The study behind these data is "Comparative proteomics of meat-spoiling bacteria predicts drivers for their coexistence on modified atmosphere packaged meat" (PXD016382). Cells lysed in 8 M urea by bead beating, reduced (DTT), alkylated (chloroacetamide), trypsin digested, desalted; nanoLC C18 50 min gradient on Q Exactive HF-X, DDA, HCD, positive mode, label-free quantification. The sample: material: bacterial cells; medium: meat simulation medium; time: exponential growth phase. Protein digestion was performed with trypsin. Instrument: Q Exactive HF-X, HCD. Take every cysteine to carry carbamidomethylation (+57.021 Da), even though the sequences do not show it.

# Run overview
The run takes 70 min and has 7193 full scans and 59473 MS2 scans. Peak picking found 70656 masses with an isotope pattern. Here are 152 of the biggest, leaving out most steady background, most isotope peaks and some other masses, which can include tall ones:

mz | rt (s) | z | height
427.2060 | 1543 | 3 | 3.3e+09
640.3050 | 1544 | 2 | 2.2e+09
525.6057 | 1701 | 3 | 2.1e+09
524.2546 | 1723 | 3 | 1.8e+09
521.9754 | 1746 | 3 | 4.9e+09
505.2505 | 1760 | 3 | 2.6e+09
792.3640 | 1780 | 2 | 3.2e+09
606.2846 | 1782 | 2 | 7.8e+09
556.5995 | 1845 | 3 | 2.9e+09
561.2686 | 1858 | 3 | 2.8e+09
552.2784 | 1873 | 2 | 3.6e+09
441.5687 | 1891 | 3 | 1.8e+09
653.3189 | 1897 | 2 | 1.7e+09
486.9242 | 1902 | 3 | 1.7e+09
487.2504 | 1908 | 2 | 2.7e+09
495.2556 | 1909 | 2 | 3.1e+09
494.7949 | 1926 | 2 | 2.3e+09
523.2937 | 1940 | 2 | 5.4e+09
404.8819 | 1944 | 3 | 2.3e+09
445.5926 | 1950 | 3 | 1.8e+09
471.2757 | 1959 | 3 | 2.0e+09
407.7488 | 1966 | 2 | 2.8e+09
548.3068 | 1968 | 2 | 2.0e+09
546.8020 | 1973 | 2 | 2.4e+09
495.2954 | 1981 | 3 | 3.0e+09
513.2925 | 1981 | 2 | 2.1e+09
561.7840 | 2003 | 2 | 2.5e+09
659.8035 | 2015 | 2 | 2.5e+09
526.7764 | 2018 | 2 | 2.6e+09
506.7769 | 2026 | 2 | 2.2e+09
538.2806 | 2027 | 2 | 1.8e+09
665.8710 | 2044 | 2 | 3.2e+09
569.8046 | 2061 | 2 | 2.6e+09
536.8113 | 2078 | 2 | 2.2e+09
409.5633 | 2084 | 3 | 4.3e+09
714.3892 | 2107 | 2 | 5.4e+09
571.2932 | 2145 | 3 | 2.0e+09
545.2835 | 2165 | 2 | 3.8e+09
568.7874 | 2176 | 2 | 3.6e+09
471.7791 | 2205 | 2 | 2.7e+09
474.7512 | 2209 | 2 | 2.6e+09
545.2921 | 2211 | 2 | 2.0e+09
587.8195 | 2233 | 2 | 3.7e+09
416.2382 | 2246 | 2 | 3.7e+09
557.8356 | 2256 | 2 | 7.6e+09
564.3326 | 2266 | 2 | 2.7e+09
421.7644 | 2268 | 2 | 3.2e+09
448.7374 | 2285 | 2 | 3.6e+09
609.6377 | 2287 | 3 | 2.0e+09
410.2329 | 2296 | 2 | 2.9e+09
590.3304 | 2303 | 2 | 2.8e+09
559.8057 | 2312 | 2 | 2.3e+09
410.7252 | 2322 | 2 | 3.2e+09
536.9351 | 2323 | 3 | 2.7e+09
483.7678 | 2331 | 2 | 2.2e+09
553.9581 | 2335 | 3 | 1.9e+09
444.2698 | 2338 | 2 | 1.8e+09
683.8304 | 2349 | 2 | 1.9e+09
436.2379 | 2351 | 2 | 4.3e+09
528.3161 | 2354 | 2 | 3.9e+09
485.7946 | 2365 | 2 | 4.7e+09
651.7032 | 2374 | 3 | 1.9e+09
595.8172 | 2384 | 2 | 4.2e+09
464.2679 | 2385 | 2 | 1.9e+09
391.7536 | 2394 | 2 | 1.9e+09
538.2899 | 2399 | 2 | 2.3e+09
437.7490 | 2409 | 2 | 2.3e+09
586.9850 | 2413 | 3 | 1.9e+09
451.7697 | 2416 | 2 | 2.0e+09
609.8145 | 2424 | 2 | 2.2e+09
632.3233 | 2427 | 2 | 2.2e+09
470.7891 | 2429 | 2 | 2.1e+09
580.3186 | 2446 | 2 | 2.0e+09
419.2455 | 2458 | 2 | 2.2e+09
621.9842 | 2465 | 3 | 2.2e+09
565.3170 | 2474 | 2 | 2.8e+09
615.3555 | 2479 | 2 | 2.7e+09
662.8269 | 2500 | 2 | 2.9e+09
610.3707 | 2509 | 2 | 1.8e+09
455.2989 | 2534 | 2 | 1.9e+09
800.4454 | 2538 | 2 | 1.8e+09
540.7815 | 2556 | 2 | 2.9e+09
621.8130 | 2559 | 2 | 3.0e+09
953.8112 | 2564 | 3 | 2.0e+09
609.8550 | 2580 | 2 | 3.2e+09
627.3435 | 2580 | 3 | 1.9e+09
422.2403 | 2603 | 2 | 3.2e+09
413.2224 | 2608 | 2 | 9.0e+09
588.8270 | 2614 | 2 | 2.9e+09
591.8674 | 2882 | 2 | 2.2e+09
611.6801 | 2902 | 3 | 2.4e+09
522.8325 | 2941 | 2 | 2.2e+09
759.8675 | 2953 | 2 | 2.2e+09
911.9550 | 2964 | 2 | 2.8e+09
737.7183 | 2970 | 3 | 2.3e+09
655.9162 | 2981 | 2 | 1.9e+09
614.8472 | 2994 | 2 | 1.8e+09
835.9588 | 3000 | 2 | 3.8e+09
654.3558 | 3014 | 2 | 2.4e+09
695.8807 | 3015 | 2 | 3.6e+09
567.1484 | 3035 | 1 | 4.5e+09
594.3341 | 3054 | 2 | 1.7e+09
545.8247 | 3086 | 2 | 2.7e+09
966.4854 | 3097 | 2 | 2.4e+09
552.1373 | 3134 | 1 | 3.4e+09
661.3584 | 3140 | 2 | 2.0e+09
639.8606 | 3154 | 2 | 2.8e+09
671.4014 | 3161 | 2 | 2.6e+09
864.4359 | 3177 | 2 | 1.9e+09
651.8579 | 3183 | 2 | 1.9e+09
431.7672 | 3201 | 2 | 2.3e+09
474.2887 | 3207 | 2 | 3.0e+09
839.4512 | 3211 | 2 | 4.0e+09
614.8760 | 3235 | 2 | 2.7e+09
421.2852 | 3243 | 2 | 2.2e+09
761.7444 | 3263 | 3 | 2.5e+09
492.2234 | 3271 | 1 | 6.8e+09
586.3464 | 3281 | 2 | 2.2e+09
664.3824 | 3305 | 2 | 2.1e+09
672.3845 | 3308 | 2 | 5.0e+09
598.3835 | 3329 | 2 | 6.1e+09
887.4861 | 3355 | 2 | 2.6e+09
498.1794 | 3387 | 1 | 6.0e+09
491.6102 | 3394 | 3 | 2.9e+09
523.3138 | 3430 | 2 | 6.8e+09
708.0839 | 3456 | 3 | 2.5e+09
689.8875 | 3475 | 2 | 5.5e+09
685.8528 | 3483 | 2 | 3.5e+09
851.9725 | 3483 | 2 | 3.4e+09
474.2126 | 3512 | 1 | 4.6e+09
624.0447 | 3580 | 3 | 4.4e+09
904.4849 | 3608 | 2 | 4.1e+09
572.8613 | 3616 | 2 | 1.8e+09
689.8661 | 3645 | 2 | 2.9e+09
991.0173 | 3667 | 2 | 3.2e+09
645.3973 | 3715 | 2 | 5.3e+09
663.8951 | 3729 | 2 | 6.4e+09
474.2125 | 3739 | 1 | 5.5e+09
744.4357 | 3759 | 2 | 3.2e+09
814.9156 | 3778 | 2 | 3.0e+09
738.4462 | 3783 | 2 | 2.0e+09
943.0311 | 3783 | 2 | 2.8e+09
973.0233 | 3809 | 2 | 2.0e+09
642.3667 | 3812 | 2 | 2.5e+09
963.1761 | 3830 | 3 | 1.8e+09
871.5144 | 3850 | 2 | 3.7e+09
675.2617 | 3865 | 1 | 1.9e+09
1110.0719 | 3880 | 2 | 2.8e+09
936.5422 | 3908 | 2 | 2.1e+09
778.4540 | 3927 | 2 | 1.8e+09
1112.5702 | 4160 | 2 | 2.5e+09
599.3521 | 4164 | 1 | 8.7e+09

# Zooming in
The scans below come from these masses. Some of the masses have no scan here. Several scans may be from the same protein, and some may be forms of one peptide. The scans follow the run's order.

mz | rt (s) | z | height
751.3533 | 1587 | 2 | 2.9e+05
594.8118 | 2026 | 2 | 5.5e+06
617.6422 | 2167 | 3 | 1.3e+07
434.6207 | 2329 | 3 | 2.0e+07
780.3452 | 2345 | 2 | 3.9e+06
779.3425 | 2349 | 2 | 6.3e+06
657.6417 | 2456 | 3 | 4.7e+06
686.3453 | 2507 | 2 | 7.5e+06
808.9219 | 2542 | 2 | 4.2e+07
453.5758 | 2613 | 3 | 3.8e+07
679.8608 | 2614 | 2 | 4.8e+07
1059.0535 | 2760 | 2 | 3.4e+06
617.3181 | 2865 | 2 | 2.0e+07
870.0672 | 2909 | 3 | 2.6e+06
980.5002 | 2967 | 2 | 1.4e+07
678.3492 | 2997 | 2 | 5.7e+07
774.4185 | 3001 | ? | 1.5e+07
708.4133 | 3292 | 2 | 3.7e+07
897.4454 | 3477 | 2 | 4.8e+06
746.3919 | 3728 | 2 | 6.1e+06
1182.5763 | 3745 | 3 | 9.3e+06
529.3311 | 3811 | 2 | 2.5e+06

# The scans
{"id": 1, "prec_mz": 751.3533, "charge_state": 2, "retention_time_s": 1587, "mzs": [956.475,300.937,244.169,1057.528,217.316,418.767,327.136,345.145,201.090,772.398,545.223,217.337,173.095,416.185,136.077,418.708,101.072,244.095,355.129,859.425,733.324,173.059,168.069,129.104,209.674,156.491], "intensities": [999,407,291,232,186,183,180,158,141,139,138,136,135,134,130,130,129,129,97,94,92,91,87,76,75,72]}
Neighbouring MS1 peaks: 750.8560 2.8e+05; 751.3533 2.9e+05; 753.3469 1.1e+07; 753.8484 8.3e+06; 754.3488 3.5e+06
Interpreted peaks: none
Proposed sequence: unassigned

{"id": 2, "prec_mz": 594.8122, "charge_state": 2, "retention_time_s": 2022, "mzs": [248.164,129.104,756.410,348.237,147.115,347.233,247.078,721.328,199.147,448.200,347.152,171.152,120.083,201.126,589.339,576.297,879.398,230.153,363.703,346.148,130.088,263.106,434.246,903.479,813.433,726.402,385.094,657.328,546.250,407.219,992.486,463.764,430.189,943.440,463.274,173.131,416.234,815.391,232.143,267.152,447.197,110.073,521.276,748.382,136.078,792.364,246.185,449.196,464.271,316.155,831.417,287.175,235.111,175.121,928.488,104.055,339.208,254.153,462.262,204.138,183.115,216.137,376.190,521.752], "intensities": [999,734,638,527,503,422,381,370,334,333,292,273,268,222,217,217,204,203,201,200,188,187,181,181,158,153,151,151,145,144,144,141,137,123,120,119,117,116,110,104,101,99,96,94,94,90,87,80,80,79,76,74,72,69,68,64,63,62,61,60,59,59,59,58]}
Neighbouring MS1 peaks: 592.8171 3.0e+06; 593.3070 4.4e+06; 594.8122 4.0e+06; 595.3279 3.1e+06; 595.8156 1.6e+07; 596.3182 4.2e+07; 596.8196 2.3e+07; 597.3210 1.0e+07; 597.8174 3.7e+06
Interpreted peaks: none
Proposed sequence: unassigned

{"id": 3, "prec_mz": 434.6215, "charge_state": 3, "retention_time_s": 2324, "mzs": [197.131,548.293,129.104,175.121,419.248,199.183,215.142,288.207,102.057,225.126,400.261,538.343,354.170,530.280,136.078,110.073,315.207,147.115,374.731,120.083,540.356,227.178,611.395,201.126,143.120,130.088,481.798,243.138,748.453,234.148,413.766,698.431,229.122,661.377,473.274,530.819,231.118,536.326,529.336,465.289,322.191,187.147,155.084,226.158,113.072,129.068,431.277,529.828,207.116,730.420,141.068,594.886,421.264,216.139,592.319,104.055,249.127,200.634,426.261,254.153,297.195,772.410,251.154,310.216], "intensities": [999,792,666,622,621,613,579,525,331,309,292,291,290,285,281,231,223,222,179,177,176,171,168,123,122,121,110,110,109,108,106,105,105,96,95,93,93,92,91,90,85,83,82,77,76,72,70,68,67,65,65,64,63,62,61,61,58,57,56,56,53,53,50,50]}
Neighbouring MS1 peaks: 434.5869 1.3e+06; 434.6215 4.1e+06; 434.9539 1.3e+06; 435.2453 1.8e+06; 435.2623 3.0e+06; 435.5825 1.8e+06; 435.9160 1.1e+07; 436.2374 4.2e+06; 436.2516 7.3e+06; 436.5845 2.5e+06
Interpreted peaks:
| m/z | ion |
|---|---|
| 147.115 | y1 +K |
| 315.207 | y3 +PA |
| 540.356 | y5 +PK |
| 611.395 | y6 +A |
| 748.453 | y7 +H |
| 374.731 | y7^2 |
| 431.277 | y8^2 +L |
| 481.798 | y9^2 +T |
| 538.343 | y10^2 +L |
| 594.886 | y11^2 +I |
| 227.178 | b2 +LI |
| 129.104 | y1-H2O |
| 130.088 | y1-NH3 |
| 201.126 | y2-NH3 |
| 297.195 | y3-H2O |
| 529.336 | y10-H2O^2 |
| 529.828 | y10-NH3^2 |
| 199.183 | a2 |
| 322.191 | int(LHA) |
| 419.248 | int(LHAP) |
| 465.289 | int(LTLH) |
| 110.073 | imm H |
Proposed sequence: LILTLHAPKPAK (confidence 99%)

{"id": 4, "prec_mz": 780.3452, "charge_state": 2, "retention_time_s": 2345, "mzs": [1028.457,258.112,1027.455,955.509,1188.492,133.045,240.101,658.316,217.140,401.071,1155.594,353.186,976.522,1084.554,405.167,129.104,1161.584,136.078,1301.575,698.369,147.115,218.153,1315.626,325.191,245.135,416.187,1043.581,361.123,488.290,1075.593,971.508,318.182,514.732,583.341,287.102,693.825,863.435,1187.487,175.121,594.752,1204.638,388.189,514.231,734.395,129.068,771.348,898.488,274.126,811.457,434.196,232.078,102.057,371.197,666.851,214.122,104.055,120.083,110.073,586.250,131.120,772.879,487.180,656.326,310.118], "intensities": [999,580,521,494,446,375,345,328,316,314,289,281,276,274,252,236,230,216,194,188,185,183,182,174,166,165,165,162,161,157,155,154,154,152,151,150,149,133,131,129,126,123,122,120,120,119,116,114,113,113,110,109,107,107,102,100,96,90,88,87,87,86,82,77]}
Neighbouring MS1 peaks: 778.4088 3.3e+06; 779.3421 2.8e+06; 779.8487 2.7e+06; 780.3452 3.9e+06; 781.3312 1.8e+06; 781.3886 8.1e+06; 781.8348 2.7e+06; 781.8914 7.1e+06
Interpreted peaks:
| m/z | ion |
|---|---|
| 175.121 | y1 +R |
| 656.326 | y5 |
| 1027.455 | y8 +PNC |
| 514.231 | y8^2 |
| 1187.487 | y9 +C |
| 258.112 | b2 +EQ |
| 371.197 | b3 +I |
| 240.101 | b2-H2O |
| 353.186 | b3-H2O |
| 102.057 | a1 |
| 120.083 | imm F |
| 133.045 | imm C(cam) |
| 136.078 | imm Y |
| 514.732 | y8^2+i |
| 1028.457 | y8+i |
| 1188.492 | y9+i |
Proposed sequence: EQICPNCGYNFR at M+2 (confidence 85%)

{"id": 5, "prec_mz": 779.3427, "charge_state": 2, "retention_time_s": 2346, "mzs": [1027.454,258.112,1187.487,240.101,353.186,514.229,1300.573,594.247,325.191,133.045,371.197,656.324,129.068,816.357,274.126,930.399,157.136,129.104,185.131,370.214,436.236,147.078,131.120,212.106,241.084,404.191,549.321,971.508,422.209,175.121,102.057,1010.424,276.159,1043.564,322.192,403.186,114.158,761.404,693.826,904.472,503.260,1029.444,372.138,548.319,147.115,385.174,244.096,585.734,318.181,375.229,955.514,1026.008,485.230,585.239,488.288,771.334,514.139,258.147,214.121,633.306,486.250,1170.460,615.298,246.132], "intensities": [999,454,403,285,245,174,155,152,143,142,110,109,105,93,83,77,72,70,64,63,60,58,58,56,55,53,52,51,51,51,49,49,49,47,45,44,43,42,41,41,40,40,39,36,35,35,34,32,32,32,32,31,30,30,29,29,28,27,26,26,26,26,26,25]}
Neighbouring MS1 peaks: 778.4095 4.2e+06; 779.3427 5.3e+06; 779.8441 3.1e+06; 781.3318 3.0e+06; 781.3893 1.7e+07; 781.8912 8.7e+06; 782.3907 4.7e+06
Interpreted peaks:
| m/z | ion |
|---|---|
| 175.121 | y1 +R |
| 322.192 | y2 +F |
| 436.236 | y3 +N |
| 656.324 | y5 +GY |
| 816.357 | y6 +C |
| 930.399 | y7 +N |
| 1027.454 | y8 +P |
| 514.229 | y8^2 |
| 1187.487 | y9 +C |
| 594.247 | y9^2 |
| 1300.573 | y10 +I |
| 258.112 | b2 +EQ |
| 371.197 | b3 +I |
| 1010.424 | y8-NH3 |
| 1170.460 | y9-NH3 |
| 585.734 | y9-NH3^2 |
| 240.101 | b2-H2O |
| 241.084 | b2-NH3 |
| 353.186 | b3-H2O |
| 102.057 | a1 |
| 212.106 | int(PN) |
| 246.132 | int(IC-CO) |
| 274.126 | int(IC) |
| 372.138 | int(CPN) |
| 133.045 | imm C(cam) |
Proposed sequence: EQICPNCGYNFR (confidence 99%)

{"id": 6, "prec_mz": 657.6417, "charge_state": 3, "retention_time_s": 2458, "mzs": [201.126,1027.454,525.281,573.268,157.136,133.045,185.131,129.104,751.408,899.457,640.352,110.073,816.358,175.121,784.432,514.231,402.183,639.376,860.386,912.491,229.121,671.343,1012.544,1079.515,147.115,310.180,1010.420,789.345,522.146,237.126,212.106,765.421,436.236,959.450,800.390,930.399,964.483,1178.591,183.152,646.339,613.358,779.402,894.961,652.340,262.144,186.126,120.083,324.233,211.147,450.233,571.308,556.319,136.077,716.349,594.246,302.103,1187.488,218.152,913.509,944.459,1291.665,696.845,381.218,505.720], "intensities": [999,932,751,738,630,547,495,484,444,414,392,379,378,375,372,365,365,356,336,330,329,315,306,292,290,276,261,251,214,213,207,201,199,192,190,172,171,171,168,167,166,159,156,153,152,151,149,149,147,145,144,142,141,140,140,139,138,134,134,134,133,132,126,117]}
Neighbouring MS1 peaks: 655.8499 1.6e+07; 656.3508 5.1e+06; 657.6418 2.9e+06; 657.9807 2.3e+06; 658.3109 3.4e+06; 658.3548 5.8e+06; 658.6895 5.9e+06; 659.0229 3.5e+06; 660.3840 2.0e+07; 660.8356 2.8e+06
Relative to scan 5, the neutral mass is about 413.23 Da heavier. Shared peaks include scan 5's y1, y3, y6, y7, y8, y8^2, y9 and y9^2. Shifted by that mass: scan 5's b2 to 671.343 (b6 here), b3 to 784.432 (b7 here).
Interpreted peaks:
| m/z | ion |
|---|---|
| 175.121 | y1 +R |
| 436.236 | y3 +NF |
| 816.358 | y6 +CGY |
| 930.399 | y7 +N |
| 1027.454 | y8 +P |
| 514.231 | y8^2 |
| 1187.488 | y9 +C |
| 594.246 | y9^2 |
| 229.121 | b2 +DL |
| 671.343 | b6 |
| 784.432 | b7 +I |
| 944.459 | b8 +C |
| 1010.420 | y8-NH3 |
| 505.720 | y8-NH3^2 |
| 201.126 | a2 |
| 402.183 | int(QIC) |
| 120.083 | imm F |
| 133.045 | imm C(cam) |
| 136.077 | imm Y |
Proposed sequence: DLGKEQICPNCGYNFR (confidence 99%)

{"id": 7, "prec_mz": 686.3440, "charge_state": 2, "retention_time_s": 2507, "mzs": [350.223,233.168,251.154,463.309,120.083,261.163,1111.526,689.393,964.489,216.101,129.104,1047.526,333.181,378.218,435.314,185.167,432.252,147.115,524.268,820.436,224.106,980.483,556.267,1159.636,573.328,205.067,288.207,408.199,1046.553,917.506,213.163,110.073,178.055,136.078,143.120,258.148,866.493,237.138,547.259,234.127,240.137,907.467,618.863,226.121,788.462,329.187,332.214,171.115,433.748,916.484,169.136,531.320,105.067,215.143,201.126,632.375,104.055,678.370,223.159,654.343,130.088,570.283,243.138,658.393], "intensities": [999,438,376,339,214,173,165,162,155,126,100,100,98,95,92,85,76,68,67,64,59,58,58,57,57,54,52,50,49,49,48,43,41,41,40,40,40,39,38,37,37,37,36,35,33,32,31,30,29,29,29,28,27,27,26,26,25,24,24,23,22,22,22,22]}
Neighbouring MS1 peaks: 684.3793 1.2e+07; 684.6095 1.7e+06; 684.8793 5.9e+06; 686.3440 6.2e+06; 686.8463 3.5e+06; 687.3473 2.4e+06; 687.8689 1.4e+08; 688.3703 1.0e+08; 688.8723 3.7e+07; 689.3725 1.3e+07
Interpreted peaks:
| m/z | ion |
|---|---|
| 147.115 | y1 +K |
| 333.181 | y3 +GE |
| 432.252 | y4 +V |
| 531.320 | y5 +V |
| 632.375 | y6 +T |
| 689.393 | y7 +G |
| 820.436 | y8 +M |
| 907.467 | y9 +S |
| 964.489 | y10 +G |
| 1111.526 | y11 +M(ox) |
| 556.267 | y11^2 |
| 261.163 | b2 +FI |
| 408.199 | b3 +M(ox) |
| 129.104 | y1-H2O |
| 130.088 | y1-NH3 |
| 258.148 | y2-H2O |
| 1047.526 | y11-CH4SO |
| 524.268 | y11-CH4SO^2 |
| 547.259 | y11-H2O^2 |
| 233.168 | a2 |
| 654.343 | parent-CH4SO^2 |
| 104.055 | imm M |
| 120.083 | imm F |
Proposed sequence: FIM(ox)GSMGTVVGEK (confidence 99%)

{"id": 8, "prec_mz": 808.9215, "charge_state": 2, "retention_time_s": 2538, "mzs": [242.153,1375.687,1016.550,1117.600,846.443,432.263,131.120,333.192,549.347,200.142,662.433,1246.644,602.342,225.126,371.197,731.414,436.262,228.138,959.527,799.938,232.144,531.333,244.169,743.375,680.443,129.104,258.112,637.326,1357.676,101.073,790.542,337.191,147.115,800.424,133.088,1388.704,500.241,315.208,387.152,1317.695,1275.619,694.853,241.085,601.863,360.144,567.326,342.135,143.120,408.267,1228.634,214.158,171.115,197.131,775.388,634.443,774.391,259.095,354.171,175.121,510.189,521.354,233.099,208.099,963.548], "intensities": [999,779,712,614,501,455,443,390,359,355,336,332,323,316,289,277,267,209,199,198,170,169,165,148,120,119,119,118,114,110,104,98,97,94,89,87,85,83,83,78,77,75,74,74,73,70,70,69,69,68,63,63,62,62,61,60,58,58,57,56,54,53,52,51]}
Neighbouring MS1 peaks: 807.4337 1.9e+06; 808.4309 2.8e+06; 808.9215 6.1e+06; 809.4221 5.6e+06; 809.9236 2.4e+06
Interpreted peaks:
| m/z | ion |
|---|---|
| 175.121 | y1 +R |
| 232.144 | y2 +G |
| 333.192 | y3 +T |
| 432.263 | y4 +V |
| 531.333 | y5 +V |
| 731.414 | y7 +EA |
| 846.443 | y8 +D |
| 959.527 | y9 +L |
| 1016.550 | y10 +G |
| 1117.600 | y11 +T |
| 1246.644 | y12 +E |
| 1375.687 | y13 +E |
| 242.153 | b2 +LQ |
| 371.197 | b3 +E |
| 500.241 | b4 +E |
| 1228.634 | y12-H2O |
| 1357.676 | y13-H2O |
| 743.375 | y14-H2O^2 |
| 225.126 | b2-NH3 |
| 354.171 | b3-NH3 |
| 214.158 | a2 |
| 143.120 | int(GL-CO) |
| 171.115 | int(GL) |
| 241.085 | int(EE-H2O) |
| 258.112 | int(QE) |
| 259.095 | int(EE) |
| 342.135 | int(EET-H2O) |
| 360.144 | int(EET) |
| 101.073 | imm Q |
Proposed sequence: LQEETGLDEAVVTGR (confidence 99%)

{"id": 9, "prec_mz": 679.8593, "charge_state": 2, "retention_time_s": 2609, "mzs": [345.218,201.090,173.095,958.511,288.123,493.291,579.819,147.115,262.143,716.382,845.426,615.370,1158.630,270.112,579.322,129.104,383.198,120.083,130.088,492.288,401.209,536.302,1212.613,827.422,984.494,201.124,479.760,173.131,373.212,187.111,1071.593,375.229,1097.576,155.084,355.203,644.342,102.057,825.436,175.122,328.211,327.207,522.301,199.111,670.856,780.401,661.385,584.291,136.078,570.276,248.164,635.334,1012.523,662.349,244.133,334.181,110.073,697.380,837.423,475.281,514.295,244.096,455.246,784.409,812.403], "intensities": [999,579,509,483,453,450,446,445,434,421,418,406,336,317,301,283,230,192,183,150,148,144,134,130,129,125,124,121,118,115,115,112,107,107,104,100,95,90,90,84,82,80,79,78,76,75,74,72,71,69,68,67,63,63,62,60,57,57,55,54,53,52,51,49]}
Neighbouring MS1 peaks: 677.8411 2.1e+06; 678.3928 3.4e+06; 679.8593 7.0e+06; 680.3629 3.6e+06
Interpreted peaks:
| m/z | ion |
|---|---|
| 147.115 | y1 +K |
| 262.143 | y2 +D |
| 375.229 | y3 +I |
| 522.301 | y4 +F |
| 579.322 | y5 +G |
| 716.382 | y6 +H |
| 845.426 | y7 +E |
| 958.511 | y8 +L |
| 479.760 | y8^2 |
| 1071.593 | y9 +L |
| 536.302 | y9^2 |
| 1158.630 | y10 +S |
| 579.819 | y10^2 |
| 644.342 | y11^2 +E |
| 201.090 | b2 +AE |
| 288.123 | b3 +S |
| 401.209 | b4 +L |
| 514.295 | b5 +L |
| 780.401 | b7 +EH |
| 837.423 | b8 +G |
| 984.494 | b9 +F |
| 1097.576 | b10 +I |
| 1212.613 | b11 +D |
| 129.104 | y1-H2O |
| 130.088 | y1-NH3 |
| 244.133 | y2-H2O |
| 827.422 | y7-H2O |
| 635.334 | y11-H2O^2 |
| 270.112 | b3-H2O |
| 383.198 | b4-H2O |
| 173.095 | a2 |
| 373.212 | a4 |
| 670.856 | parent-H2O^2 |
| 455.246 | int(HGFI) |
| 102.057 | imm E |
| 110.073 | imm H |
| 120.083 | imm F |
Proposed sequence: AESLLEHGFIDK (confidence 99%)

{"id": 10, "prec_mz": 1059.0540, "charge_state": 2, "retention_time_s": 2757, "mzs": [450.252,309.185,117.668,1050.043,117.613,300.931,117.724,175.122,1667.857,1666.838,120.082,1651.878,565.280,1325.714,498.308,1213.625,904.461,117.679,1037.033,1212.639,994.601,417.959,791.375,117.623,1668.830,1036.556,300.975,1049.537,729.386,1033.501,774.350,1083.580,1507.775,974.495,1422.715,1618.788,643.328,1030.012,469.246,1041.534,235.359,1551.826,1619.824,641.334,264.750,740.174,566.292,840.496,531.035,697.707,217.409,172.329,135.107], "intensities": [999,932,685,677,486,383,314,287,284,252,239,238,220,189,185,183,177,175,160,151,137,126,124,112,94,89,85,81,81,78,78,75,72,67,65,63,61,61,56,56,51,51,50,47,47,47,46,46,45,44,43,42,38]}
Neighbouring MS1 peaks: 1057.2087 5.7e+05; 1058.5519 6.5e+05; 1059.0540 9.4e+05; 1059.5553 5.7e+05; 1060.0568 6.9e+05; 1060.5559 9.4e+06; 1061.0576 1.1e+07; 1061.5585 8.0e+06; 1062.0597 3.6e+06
Interpreted peaks:
| m/z | ion |
|---|---|
| 175.122 | y1 +R |
| 450.252 | y3 +FQ |
| 565.280 | y4 +D |
| 791.375 | y6 +PE |
| 904.461 | y7 +L |
| 1033.501 | y8 +E |
| 1618.788 | y13 |
| 498.308 | b4 |
| 840.496 | b7 +QTI |
| 1083.580 | b9 +NE |
| 1212.639 | b10 +E |
| 1325.714 | b11 +L |
| 1551.826 | b13 +PE |
| 1666.838 | b14 +D |
| 774.350 | y6-NH3 |
| 1049.537 | parent-H2O^2 |
| 1050.043 | parent-NH3^2 |
| 120.082 | imm F |
Proposed sequence: RVIEQTINEELPEDFQR at M+1 (confidence 99%)

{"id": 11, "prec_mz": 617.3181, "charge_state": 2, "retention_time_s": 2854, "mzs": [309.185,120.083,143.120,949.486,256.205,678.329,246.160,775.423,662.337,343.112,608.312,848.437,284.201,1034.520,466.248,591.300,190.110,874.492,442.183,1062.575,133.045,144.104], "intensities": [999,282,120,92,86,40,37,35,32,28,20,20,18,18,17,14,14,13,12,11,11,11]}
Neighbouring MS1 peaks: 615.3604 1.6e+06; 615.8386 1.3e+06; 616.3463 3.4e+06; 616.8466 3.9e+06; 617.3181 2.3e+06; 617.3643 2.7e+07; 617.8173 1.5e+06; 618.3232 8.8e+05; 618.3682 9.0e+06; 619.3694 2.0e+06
Interpreted peaks:
| m/z | ion |
|---|---|
| 246.160 | y2 +AR |
| 591.300 | y5 +VMD |
| 662.337 | y6 +A |
| 775.423 | y7 +L |
| 874.492 | y8 +V |
| 1034.520 | y9 +C |
| 343.112 | b3-NH3 |
| 442.183 | b4-NH3 |
| 608.312 | parent-H2O^2 |
| 133.045 | imm C(cam) |
Proposed sequence: QACVLAVMDAR (confidence 90%)

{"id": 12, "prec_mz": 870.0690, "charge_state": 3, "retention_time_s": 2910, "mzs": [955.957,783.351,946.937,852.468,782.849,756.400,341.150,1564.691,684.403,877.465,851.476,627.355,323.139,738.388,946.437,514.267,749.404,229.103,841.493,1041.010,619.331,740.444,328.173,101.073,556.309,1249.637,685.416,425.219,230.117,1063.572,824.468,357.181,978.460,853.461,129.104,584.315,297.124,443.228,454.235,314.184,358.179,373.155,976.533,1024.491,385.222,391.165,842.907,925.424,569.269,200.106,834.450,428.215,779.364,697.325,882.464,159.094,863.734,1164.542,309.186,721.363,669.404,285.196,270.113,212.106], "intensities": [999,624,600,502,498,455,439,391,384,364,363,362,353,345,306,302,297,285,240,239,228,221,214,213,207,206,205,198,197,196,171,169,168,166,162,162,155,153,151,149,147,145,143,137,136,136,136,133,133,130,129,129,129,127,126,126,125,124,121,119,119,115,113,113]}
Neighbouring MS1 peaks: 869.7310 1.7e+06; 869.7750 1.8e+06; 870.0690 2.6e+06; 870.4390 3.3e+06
Interpreted peaks:
| m/z | ion |
|---|---|
| 619.331 | y5 |
| 779.364 | y6 +C |
| 978.460 | y8 +AQ |
| 1164.542 | y9 +W |
| 1564.691 | y13 |
| 782.849 | y13^2 |
| 946.437 | y16^2 +PMV |
| 230.117 | b2 +QT |
| 358.179 | b3 +Q |
| 129.104 | y1-H2O |
| 212.106 | b2-H2O |
| 341.150 | b3-NH3 |
| 454.235 | b4-NH3 |
| 569.269 | b5-NH3 |
| 697.325 | b6-H2O |
| 925.424 | b8-H2O |
| 1024.491 | b9-H2O |
| 101.073 | a1 |
| 863.734 | parent-NH3^3 |
| 270.113 | int(PDG) |
| 328.173 | int(PMV) |
| 357.181 | int(QLD) |
| 159.094 | imm W |
| 783.351 | y13^2+i |
| 946.937 | y16^2+i |
Proposed sequence: QTQLDEPMVPDGMWAQCPSCKK at M+2 (confidence 90%)

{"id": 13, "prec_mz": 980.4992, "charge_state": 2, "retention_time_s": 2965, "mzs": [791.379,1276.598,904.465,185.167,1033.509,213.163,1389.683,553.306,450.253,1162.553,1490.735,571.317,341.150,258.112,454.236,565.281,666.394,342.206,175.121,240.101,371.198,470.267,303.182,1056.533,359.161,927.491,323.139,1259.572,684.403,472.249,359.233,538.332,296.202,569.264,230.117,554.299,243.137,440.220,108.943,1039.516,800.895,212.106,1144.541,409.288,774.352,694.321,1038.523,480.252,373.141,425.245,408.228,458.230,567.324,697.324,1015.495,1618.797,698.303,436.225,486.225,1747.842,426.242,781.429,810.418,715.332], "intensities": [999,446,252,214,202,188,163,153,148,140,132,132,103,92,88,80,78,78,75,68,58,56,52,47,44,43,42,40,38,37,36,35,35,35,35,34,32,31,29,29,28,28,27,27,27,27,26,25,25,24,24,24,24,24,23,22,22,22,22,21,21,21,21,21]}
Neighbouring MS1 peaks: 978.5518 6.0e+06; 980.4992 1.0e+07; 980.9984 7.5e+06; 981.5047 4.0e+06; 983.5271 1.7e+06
Interpreted peaks:
| m/z | ion |
|---|---|
| 175.121 | y1 +R |
| 303.182 | y2 +Q |
| 450.253 | y3 +F |
| 565.281 | y4 +D |
| 694.321 | y5 +E |
| 791.379 | y6 +P |
| 904.465 | y7 +L |
| 1033.509 | y8 +E |
| 1162.553 | y9 +E |
| 1276.598 | y10 +N |
| 1389.683 | y11 +I |
| 1490.735 | y12 +T |
| 1618.797 | y13 +Q |
| 1747.842 | y14 +E |
| 213.163 | b2 +VI |
| 342.206 | b3 +E |
| 470.267 | b4 +Q |
| 571.317 | b5 +T |
| 684.403 | b6 +I |
| 927.491 | b8 +NE |
| 1056.533 | b9 +E |
| 774.352 | y6-NH3 |
| 1015.495 | y8-H2O |
| 1144.541 | y9-H2O |
| 1259.572 | y10-NH3 |
| 800.895 | y13-H2O^2 |
| 553.306 | b5-H2O |
| 666.394 | b6-H2O |
| 1038.523 | b9-H2O |
| 1039.516 | b9-NH3 |
| 185.167 | a2 |
| 212.106 | int(QT-H2O) |
| 230.117 | int(QT) |
| 240.101 | int(EQ-H2O) |
| 243.137 | int(IE) |
| 258.112 | int(EQ) |
| 341.150 | int(EQT-H2O) |
| 359.161 | int(EQT) |
| 371.198 | int(IEQ) |
| 373.141 | int(NEE) |
| 458.230 | int(TINE) |
| 472.249 | int(IEQT) |
| 486.225 | int(INEE) |
Proposed sequence: VIEQTINEELPEDFQR (confidence 99%)

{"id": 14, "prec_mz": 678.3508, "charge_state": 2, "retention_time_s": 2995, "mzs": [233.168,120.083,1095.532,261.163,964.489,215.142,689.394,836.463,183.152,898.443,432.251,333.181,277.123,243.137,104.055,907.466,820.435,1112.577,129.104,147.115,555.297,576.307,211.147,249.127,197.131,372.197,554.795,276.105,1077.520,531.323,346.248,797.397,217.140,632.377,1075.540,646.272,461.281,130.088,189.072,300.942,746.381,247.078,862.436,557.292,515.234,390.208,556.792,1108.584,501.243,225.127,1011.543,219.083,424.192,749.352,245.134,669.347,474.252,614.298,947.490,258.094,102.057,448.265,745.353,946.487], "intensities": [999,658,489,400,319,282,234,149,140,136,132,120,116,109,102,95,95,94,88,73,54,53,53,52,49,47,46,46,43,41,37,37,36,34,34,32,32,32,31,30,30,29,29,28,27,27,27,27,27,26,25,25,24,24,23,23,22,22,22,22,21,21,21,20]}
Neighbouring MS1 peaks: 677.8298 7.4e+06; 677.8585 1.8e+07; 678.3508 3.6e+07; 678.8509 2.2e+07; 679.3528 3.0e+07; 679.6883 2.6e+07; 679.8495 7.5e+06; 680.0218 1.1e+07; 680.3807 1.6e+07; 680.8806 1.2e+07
Compared with scan 7, this peptide measures about 15.99 Da lighter. Shared peaks include scan 7's y1, y3, y4, y5, y7, y8, y9 and y10. Moved by the same mass: that scan's y11 to 1095.532.
Interpreted peaks:
| m/z | ion |
|---|---|
| 147.115 | y1 +K |
| 333.181 | y3 +GE |
| 432.251 | y4 +V |
| 531.323 | y5 +V |
| 689.394 | y7 +GT |
| 820.435 | y8 +M |
| 907.466 | y9 +S |
| 964.489 | y10 +G |
| 1095.532 | y11 +M |
| 261.163 | b2 +FI |
| 129.104 | y1-H2O |
| 130.088 | y1-NH3 |
| 946.487 | y10-H2O |
| 1077.520 | y11-H2O |
| 233.168 | a2 |
| 669.347 | parent-H2O^2 |
| 189.072 | int(MG) |
| 217.140 | int(IM-CO) |
| 219.083 | int(SM) |
| 245.134 | int(IM) |
| 258.094 | int(MGS-H2O) |
| 276.105 | int(MGS) |
| 102.057 | imm E |
| 104.055 | imm M |
| 120.083 | imm F |
| 947.490 | y10-H2O+i |
Proposed sequence: FIMGSMGTVVGEK (confidence 99%)
Likely also present: EIFEFIDDAKK, 2+, precursor 677.86. Ions: b2 243.137, y3 346.248, b3 390.208, y4 461.281, y5 576.307, y7 836.463, y9 1112.577

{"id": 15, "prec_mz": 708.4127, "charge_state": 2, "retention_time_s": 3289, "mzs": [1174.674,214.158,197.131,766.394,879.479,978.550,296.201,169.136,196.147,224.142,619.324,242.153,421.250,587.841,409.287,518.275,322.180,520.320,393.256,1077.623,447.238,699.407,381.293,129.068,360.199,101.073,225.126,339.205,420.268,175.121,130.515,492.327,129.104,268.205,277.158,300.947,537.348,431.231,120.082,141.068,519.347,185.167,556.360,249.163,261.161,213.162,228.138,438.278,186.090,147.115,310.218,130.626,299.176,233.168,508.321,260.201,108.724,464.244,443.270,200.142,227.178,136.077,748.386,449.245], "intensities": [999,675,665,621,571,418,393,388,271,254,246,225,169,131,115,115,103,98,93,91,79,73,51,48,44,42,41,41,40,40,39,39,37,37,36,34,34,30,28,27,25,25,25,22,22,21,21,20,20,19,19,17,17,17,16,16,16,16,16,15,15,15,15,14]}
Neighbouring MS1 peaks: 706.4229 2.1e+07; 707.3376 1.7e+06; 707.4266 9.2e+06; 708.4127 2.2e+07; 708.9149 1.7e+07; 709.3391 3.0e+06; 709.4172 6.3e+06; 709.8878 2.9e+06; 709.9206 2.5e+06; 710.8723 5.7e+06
Interpreted peaks:
| m/z | ion |
|---|---|
| 175.121 | y1 +R |
| 447.238 | y5 |
| 518.275 | y6 +A |
| 619.324 | y7 +T |
| 766.394 | y8 +F |
| 879.479 | y9 +I |
| 978.550 | y10 +V |
| 1077.623 | y11 +V |
| 1174.674 | y12 +P |
| 587.841 | y12^2 |
| 242.153 | b2 +QL |
| 339.205 | b3 +P |
| 438.278 | b4 +V |
| 537.348 | b5 +V |
| 748.386 | y8-H2O |
| 224.142 | b2-H2O |
| 225.126 | b2-NH3 |
| 322.180 | b3-NH3 |
| 420.268 | b4-H2O |
| 421.250 | b4-NH3 |
| 520.320 | b5-NH3 |
| 101.073 | a1 |
| 214.158 | a2 |
| 699.407 | parent-H2O^2 |
| 129.068 | int(GA) |
| 169.136 | int(PV-CO) |
| 185.167 | int(VI-CO) |
| 186.090 | int(GGA) |
| 197.131 | int(PV) |
| 213.162 | int(VI) |
| 233.168 | int(IF-CO) |
| 261.161 | int(IF) |
| 296.201 | int(PVV) |
| 310.218 | int(LPV) |
| 409.287 | int(LPVV) |
| 556.360 | int(PVVIF) |
| 120.082 | imm F |
Proposed sequence: QLPVVIFTASGGAR (confidence 99%)

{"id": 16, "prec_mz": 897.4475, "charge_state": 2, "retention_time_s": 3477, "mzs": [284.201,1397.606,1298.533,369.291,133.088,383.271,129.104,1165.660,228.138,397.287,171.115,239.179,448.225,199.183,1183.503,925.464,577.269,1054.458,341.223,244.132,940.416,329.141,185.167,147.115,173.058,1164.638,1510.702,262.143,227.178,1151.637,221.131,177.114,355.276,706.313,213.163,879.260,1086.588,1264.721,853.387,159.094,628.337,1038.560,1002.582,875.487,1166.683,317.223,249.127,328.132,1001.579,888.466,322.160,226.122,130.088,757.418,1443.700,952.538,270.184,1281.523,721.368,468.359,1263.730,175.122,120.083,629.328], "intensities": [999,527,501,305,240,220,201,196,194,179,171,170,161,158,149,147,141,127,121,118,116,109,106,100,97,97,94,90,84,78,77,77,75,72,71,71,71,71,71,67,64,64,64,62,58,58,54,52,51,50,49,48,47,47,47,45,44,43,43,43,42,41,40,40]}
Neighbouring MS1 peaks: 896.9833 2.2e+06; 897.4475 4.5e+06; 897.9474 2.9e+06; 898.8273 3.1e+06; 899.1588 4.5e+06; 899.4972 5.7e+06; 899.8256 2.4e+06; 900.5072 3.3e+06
Interpreted peaks:
| m/z | ion |
|---|---|
| 147.115 | y1 +K |
| 262.143 | y2 +D |
| 448.225 | y3 +W |
| 577.269 | y4 +E |
| 706.313 | y5 +E |
| 853.387 | y6 +F |
| 940.416 | y7 +S |
| 1054.458 | y8 +N |
| 1183.503 | y9 +E |
| 1298.533 | y10 +D |
| 1397.606 | y11 +V |
| 1510.702 | y12 +I |
| 171.115 | b2 +IG |
| 284.201 | b3 +L |
| 397.287 | b4 +I |
| 129.104 | y1-H2O |
| 130.088 | y1-NH3 |
| 244.132 | y2-H2O |
| 369.291 | a4 |
| 185.167 | int(IV-CO) |
| 199.183 | int(LI-CO) |
| 213.163 | int(IV) |
| 227.178 | int(LI) |
| 383.271 | int(GLIV) |
| 120.083 | imm F |
| 159.094 | imm W |
Proposed sequence: IGLIVDENSFEEWDK (confidence 99%)

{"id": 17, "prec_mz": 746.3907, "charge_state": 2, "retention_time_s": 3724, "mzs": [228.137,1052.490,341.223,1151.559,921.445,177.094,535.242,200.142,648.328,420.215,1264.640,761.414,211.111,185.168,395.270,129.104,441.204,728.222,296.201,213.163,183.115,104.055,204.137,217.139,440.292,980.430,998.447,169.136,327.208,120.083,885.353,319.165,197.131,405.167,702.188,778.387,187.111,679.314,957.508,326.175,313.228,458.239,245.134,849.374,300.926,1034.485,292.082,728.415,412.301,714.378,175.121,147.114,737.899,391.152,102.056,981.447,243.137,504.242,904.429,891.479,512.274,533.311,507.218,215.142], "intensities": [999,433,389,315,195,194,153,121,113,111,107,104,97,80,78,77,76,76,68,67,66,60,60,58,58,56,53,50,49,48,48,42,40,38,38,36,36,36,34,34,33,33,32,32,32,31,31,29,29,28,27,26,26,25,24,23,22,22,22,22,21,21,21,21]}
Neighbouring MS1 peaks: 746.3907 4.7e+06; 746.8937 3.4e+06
Interpreted peaks:
| m/z | ion |
|---|---|
| 147.114 | y1 +K |
| 204.137 | y2 +G |
| 319.165 | y3 +D |
| 420.215 | y4 +T |
| 535.242 | y5 +D |
| 648.328 | y6 +L |
| 761.414 | y7 +L |
| 921.445 | y8 +C |
| 1052.490 | y9 +M |
| 1151.559 | y10 +V |
| 1264.640 | y11 +I |
| 228.137 | b2 +LN |
| 341.223 | b3 +I |
| 440.292 | b4 +V |
| 129.104 | y1-H2O |
| 187.111 | y2-NH3 |
| 1034.485 | y9-H2O |
| 211.111 | b2-NH3 |
| 200.142 | a2 |
| 313.228 | a3 |
| 185.168 | int(IV-CO) |
| 213.163 | int(IV) |
| 292.082 | int(MC) |
| 327.208 | int(NIV) |
| 391.152 | int(VMC) |
| 405.167 | int(MCL) |
| 104.055 | imm M |
Proposed sequence: LNIVMCLLDTDGK (confidence 99%)

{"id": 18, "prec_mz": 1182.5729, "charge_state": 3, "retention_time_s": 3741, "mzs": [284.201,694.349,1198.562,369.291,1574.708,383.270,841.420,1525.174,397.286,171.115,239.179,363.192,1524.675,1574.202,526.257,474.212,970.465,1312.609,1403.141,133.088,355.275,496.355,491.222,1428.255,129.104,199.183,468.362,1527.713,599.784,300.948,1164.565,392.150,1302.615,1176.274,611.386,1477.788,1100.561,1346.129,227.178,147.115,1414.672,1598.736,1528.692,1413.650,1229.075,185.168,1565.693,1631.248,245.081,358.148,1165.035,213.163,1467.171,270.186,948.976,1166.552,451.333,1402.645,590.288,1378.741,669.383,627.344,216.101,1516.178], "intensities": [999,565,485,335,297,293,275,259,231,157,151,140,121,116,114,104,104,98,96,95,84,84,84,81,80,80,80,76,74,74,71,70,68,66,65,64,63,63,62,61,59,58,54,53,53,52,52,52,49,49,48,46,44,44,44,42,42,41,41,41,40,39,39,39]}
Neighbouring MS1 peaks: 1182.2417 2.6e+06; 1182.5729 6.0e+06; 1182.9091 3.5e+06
Interpreted peaks:
| m/z | ion |
|---|---|
| 147.115 | y1 +K |
| 363.192 | y3 +SE |
| 526.257 | y4 +Y |
| 694.349 | y6 +PA |
| 841.420 | y7 +F |
| 970.465 | y8 +E |
| 1198.562 | y10 +PM |
| 599.784 | y10^2 |
| 1312.609 | y11 +N |
| 1413.650 | y12 +T |
| 1598.736 | y14 +AN |
| 948.976 | y17^2 +KGL |
| 1403.141 | y24^2 |
| 1525.174 | y26^2 +DE |
| 1574.708 | y27^2 +V |
| 1631.248 | y28^2 +I |
| 171.115 | b2 +IG |
| 284.201 | b3 +L |
| 397.286 | b4 +I |
| 496.355 | b5 +V |
| 611.386 | b6 +D |
| 129.104 | y1-H2O |
| 1516.178 | y26-H2O^2 |
| 1565.693 | y27-H2O^2 |
| 369.291 | a4 |
| 468.362 | a5 |
| 185.168 | int(IV-CO) |
| 199.183 | int(LI-CO) |
| 213.163 | int(IV) |
| 216.101 | int(NT) |
| 227.178 | int(LI) |
| 245.081 | int(DE) |
| 358.148 | int(PME) |
| 383.270 | int(GLIV) |
Proposed sequence: IGLIVDEN(deam)SFEEWDKGLANTNPMEFPAYSEK at M+1 (confidence 65%); else IGLIVDENSFEEWDKGLAN(deam)TNPMEFPAYSEK at M+1 (confidence 15%); else IGLIVDENSFEEWDKGLANTNPMEFPAYSEK at M+2 (confidence 5%)

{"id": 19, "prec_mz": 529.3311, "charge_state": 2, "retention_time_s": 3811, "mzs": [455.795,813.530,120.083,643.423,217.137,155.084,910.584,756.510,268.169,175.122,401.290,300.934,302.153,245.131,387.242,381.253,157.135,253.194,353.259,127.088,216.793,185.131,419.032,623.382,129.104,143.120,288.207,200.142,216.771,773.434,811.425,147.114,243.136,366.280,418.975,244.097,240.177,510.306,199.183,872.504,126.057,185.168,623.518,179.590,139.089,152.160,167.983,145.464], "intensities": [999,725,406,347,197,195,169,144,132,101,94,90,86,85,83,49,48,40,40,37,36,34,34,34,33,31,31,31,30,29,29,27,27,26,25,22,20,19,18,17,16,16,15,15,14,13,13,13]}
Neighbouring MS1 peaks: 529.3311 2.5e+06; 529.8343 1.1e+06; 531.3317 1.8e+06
Interpreted peaks:
| m/z | ion |
|---|---|
| 175.122 | y1 +R |
| 288.207 | y2 +I |
| 401.290 | y3 +L |
| 643.423 | y5 +LE |
| 756.510 | y6 +L |
| 813.530 | y7 +G |
| 910.584 | y8 +P |
| 455.795 | y8^2 |
| 245.131 | b2 +FP |
| 302.153 | b3 +G |
| 217.137 | a2 |
| 127.088 | int(PG-CO) |
| 155.084 | int(PG) |
| 243.136 | int(LE) |
| 268.169 | int(PGL) |
| 381.253 | int(PGLL) |
| 623.382 | int(PGLLEL) |
| 120.083 | imm F |
Proposed sequence: FPGLLELIR (confidence 99%)

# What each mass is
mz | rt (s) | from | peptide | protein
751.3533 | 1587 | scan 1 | unknown | -
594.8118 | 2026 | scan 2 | unknown | -
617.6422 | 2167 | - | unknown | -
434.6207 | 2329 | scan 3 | LILTLHAPKPAK | accD
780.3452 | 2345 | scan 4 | EQICPNCGYNFR at M+2 | accD
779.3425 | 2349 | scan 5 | EQICPNCGYNFR | accD
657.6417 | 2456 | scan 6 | DLGKEQICPNCGYNFR | accD
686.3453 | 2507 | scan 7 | FIM(ox)GSMGTVVGEK | accD
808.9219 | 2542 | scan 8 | LQEETGLDEAVVTGR | accD
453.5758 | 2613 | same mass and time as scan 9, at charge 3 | AESLLEHGFIDK | accD
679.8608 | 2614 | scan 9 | AESLLEHGFIDK | accD
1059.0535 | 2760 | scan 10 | RVIEQTINEELPEDFQR at M+1 | accD
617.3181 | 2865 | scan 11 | QACVLAVMDAR | accD
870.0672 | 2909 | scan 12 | QTQLDEPMVPDGMWAQCPSCKK at M+2 | accD
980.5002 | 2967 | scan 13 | VIEQTINEELPEDFQR | accD
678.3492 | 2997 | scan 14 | FIMGSMGTVVGEK | accD
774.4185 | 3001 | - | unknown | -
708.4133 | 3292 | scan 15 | QLPVVIFTASGGAR | accD
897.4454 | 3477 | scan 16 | IGLIVDENSFEEWDK | accD
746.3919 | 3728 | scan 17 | LNIVMCLLDTDGK | Metalloregulator ArsR/SmtB family transcription factor (A0AAW8R4X1)
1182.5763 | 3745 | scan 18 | IGLIVDEN(deam)SFEEWDKGLANTNPMEFPAYSEK at M+1 (uncertain) | accD
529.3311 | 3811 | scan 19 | FPGLLELIR | Metalloregulator ArsR/SmtB family transcription factor (A0AAW8R4X1)

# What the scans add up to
- Scans 3, 4, 5, 6, 7, 8, 9, 10, 11, 12, 13, 14, 15, 16 and 18: 13 peptides of Acetyl-coenzyme A carboxylase carboxyl transferase subunit beta (accD, A0AAW8REC1). These scans cover residues 19-40, 46-61, 68-98, 102-116, 122-145, 157-170, 235-263 and 276-287 of its 292 residues.
- Scans 17 and 19: 2 peptides of Metalloregulator ArsR/SmtB family transcription factor (MX635_00145, A0AAW8R4X1). These scans cover residues 29-41 and 90-98 of its 105 residues.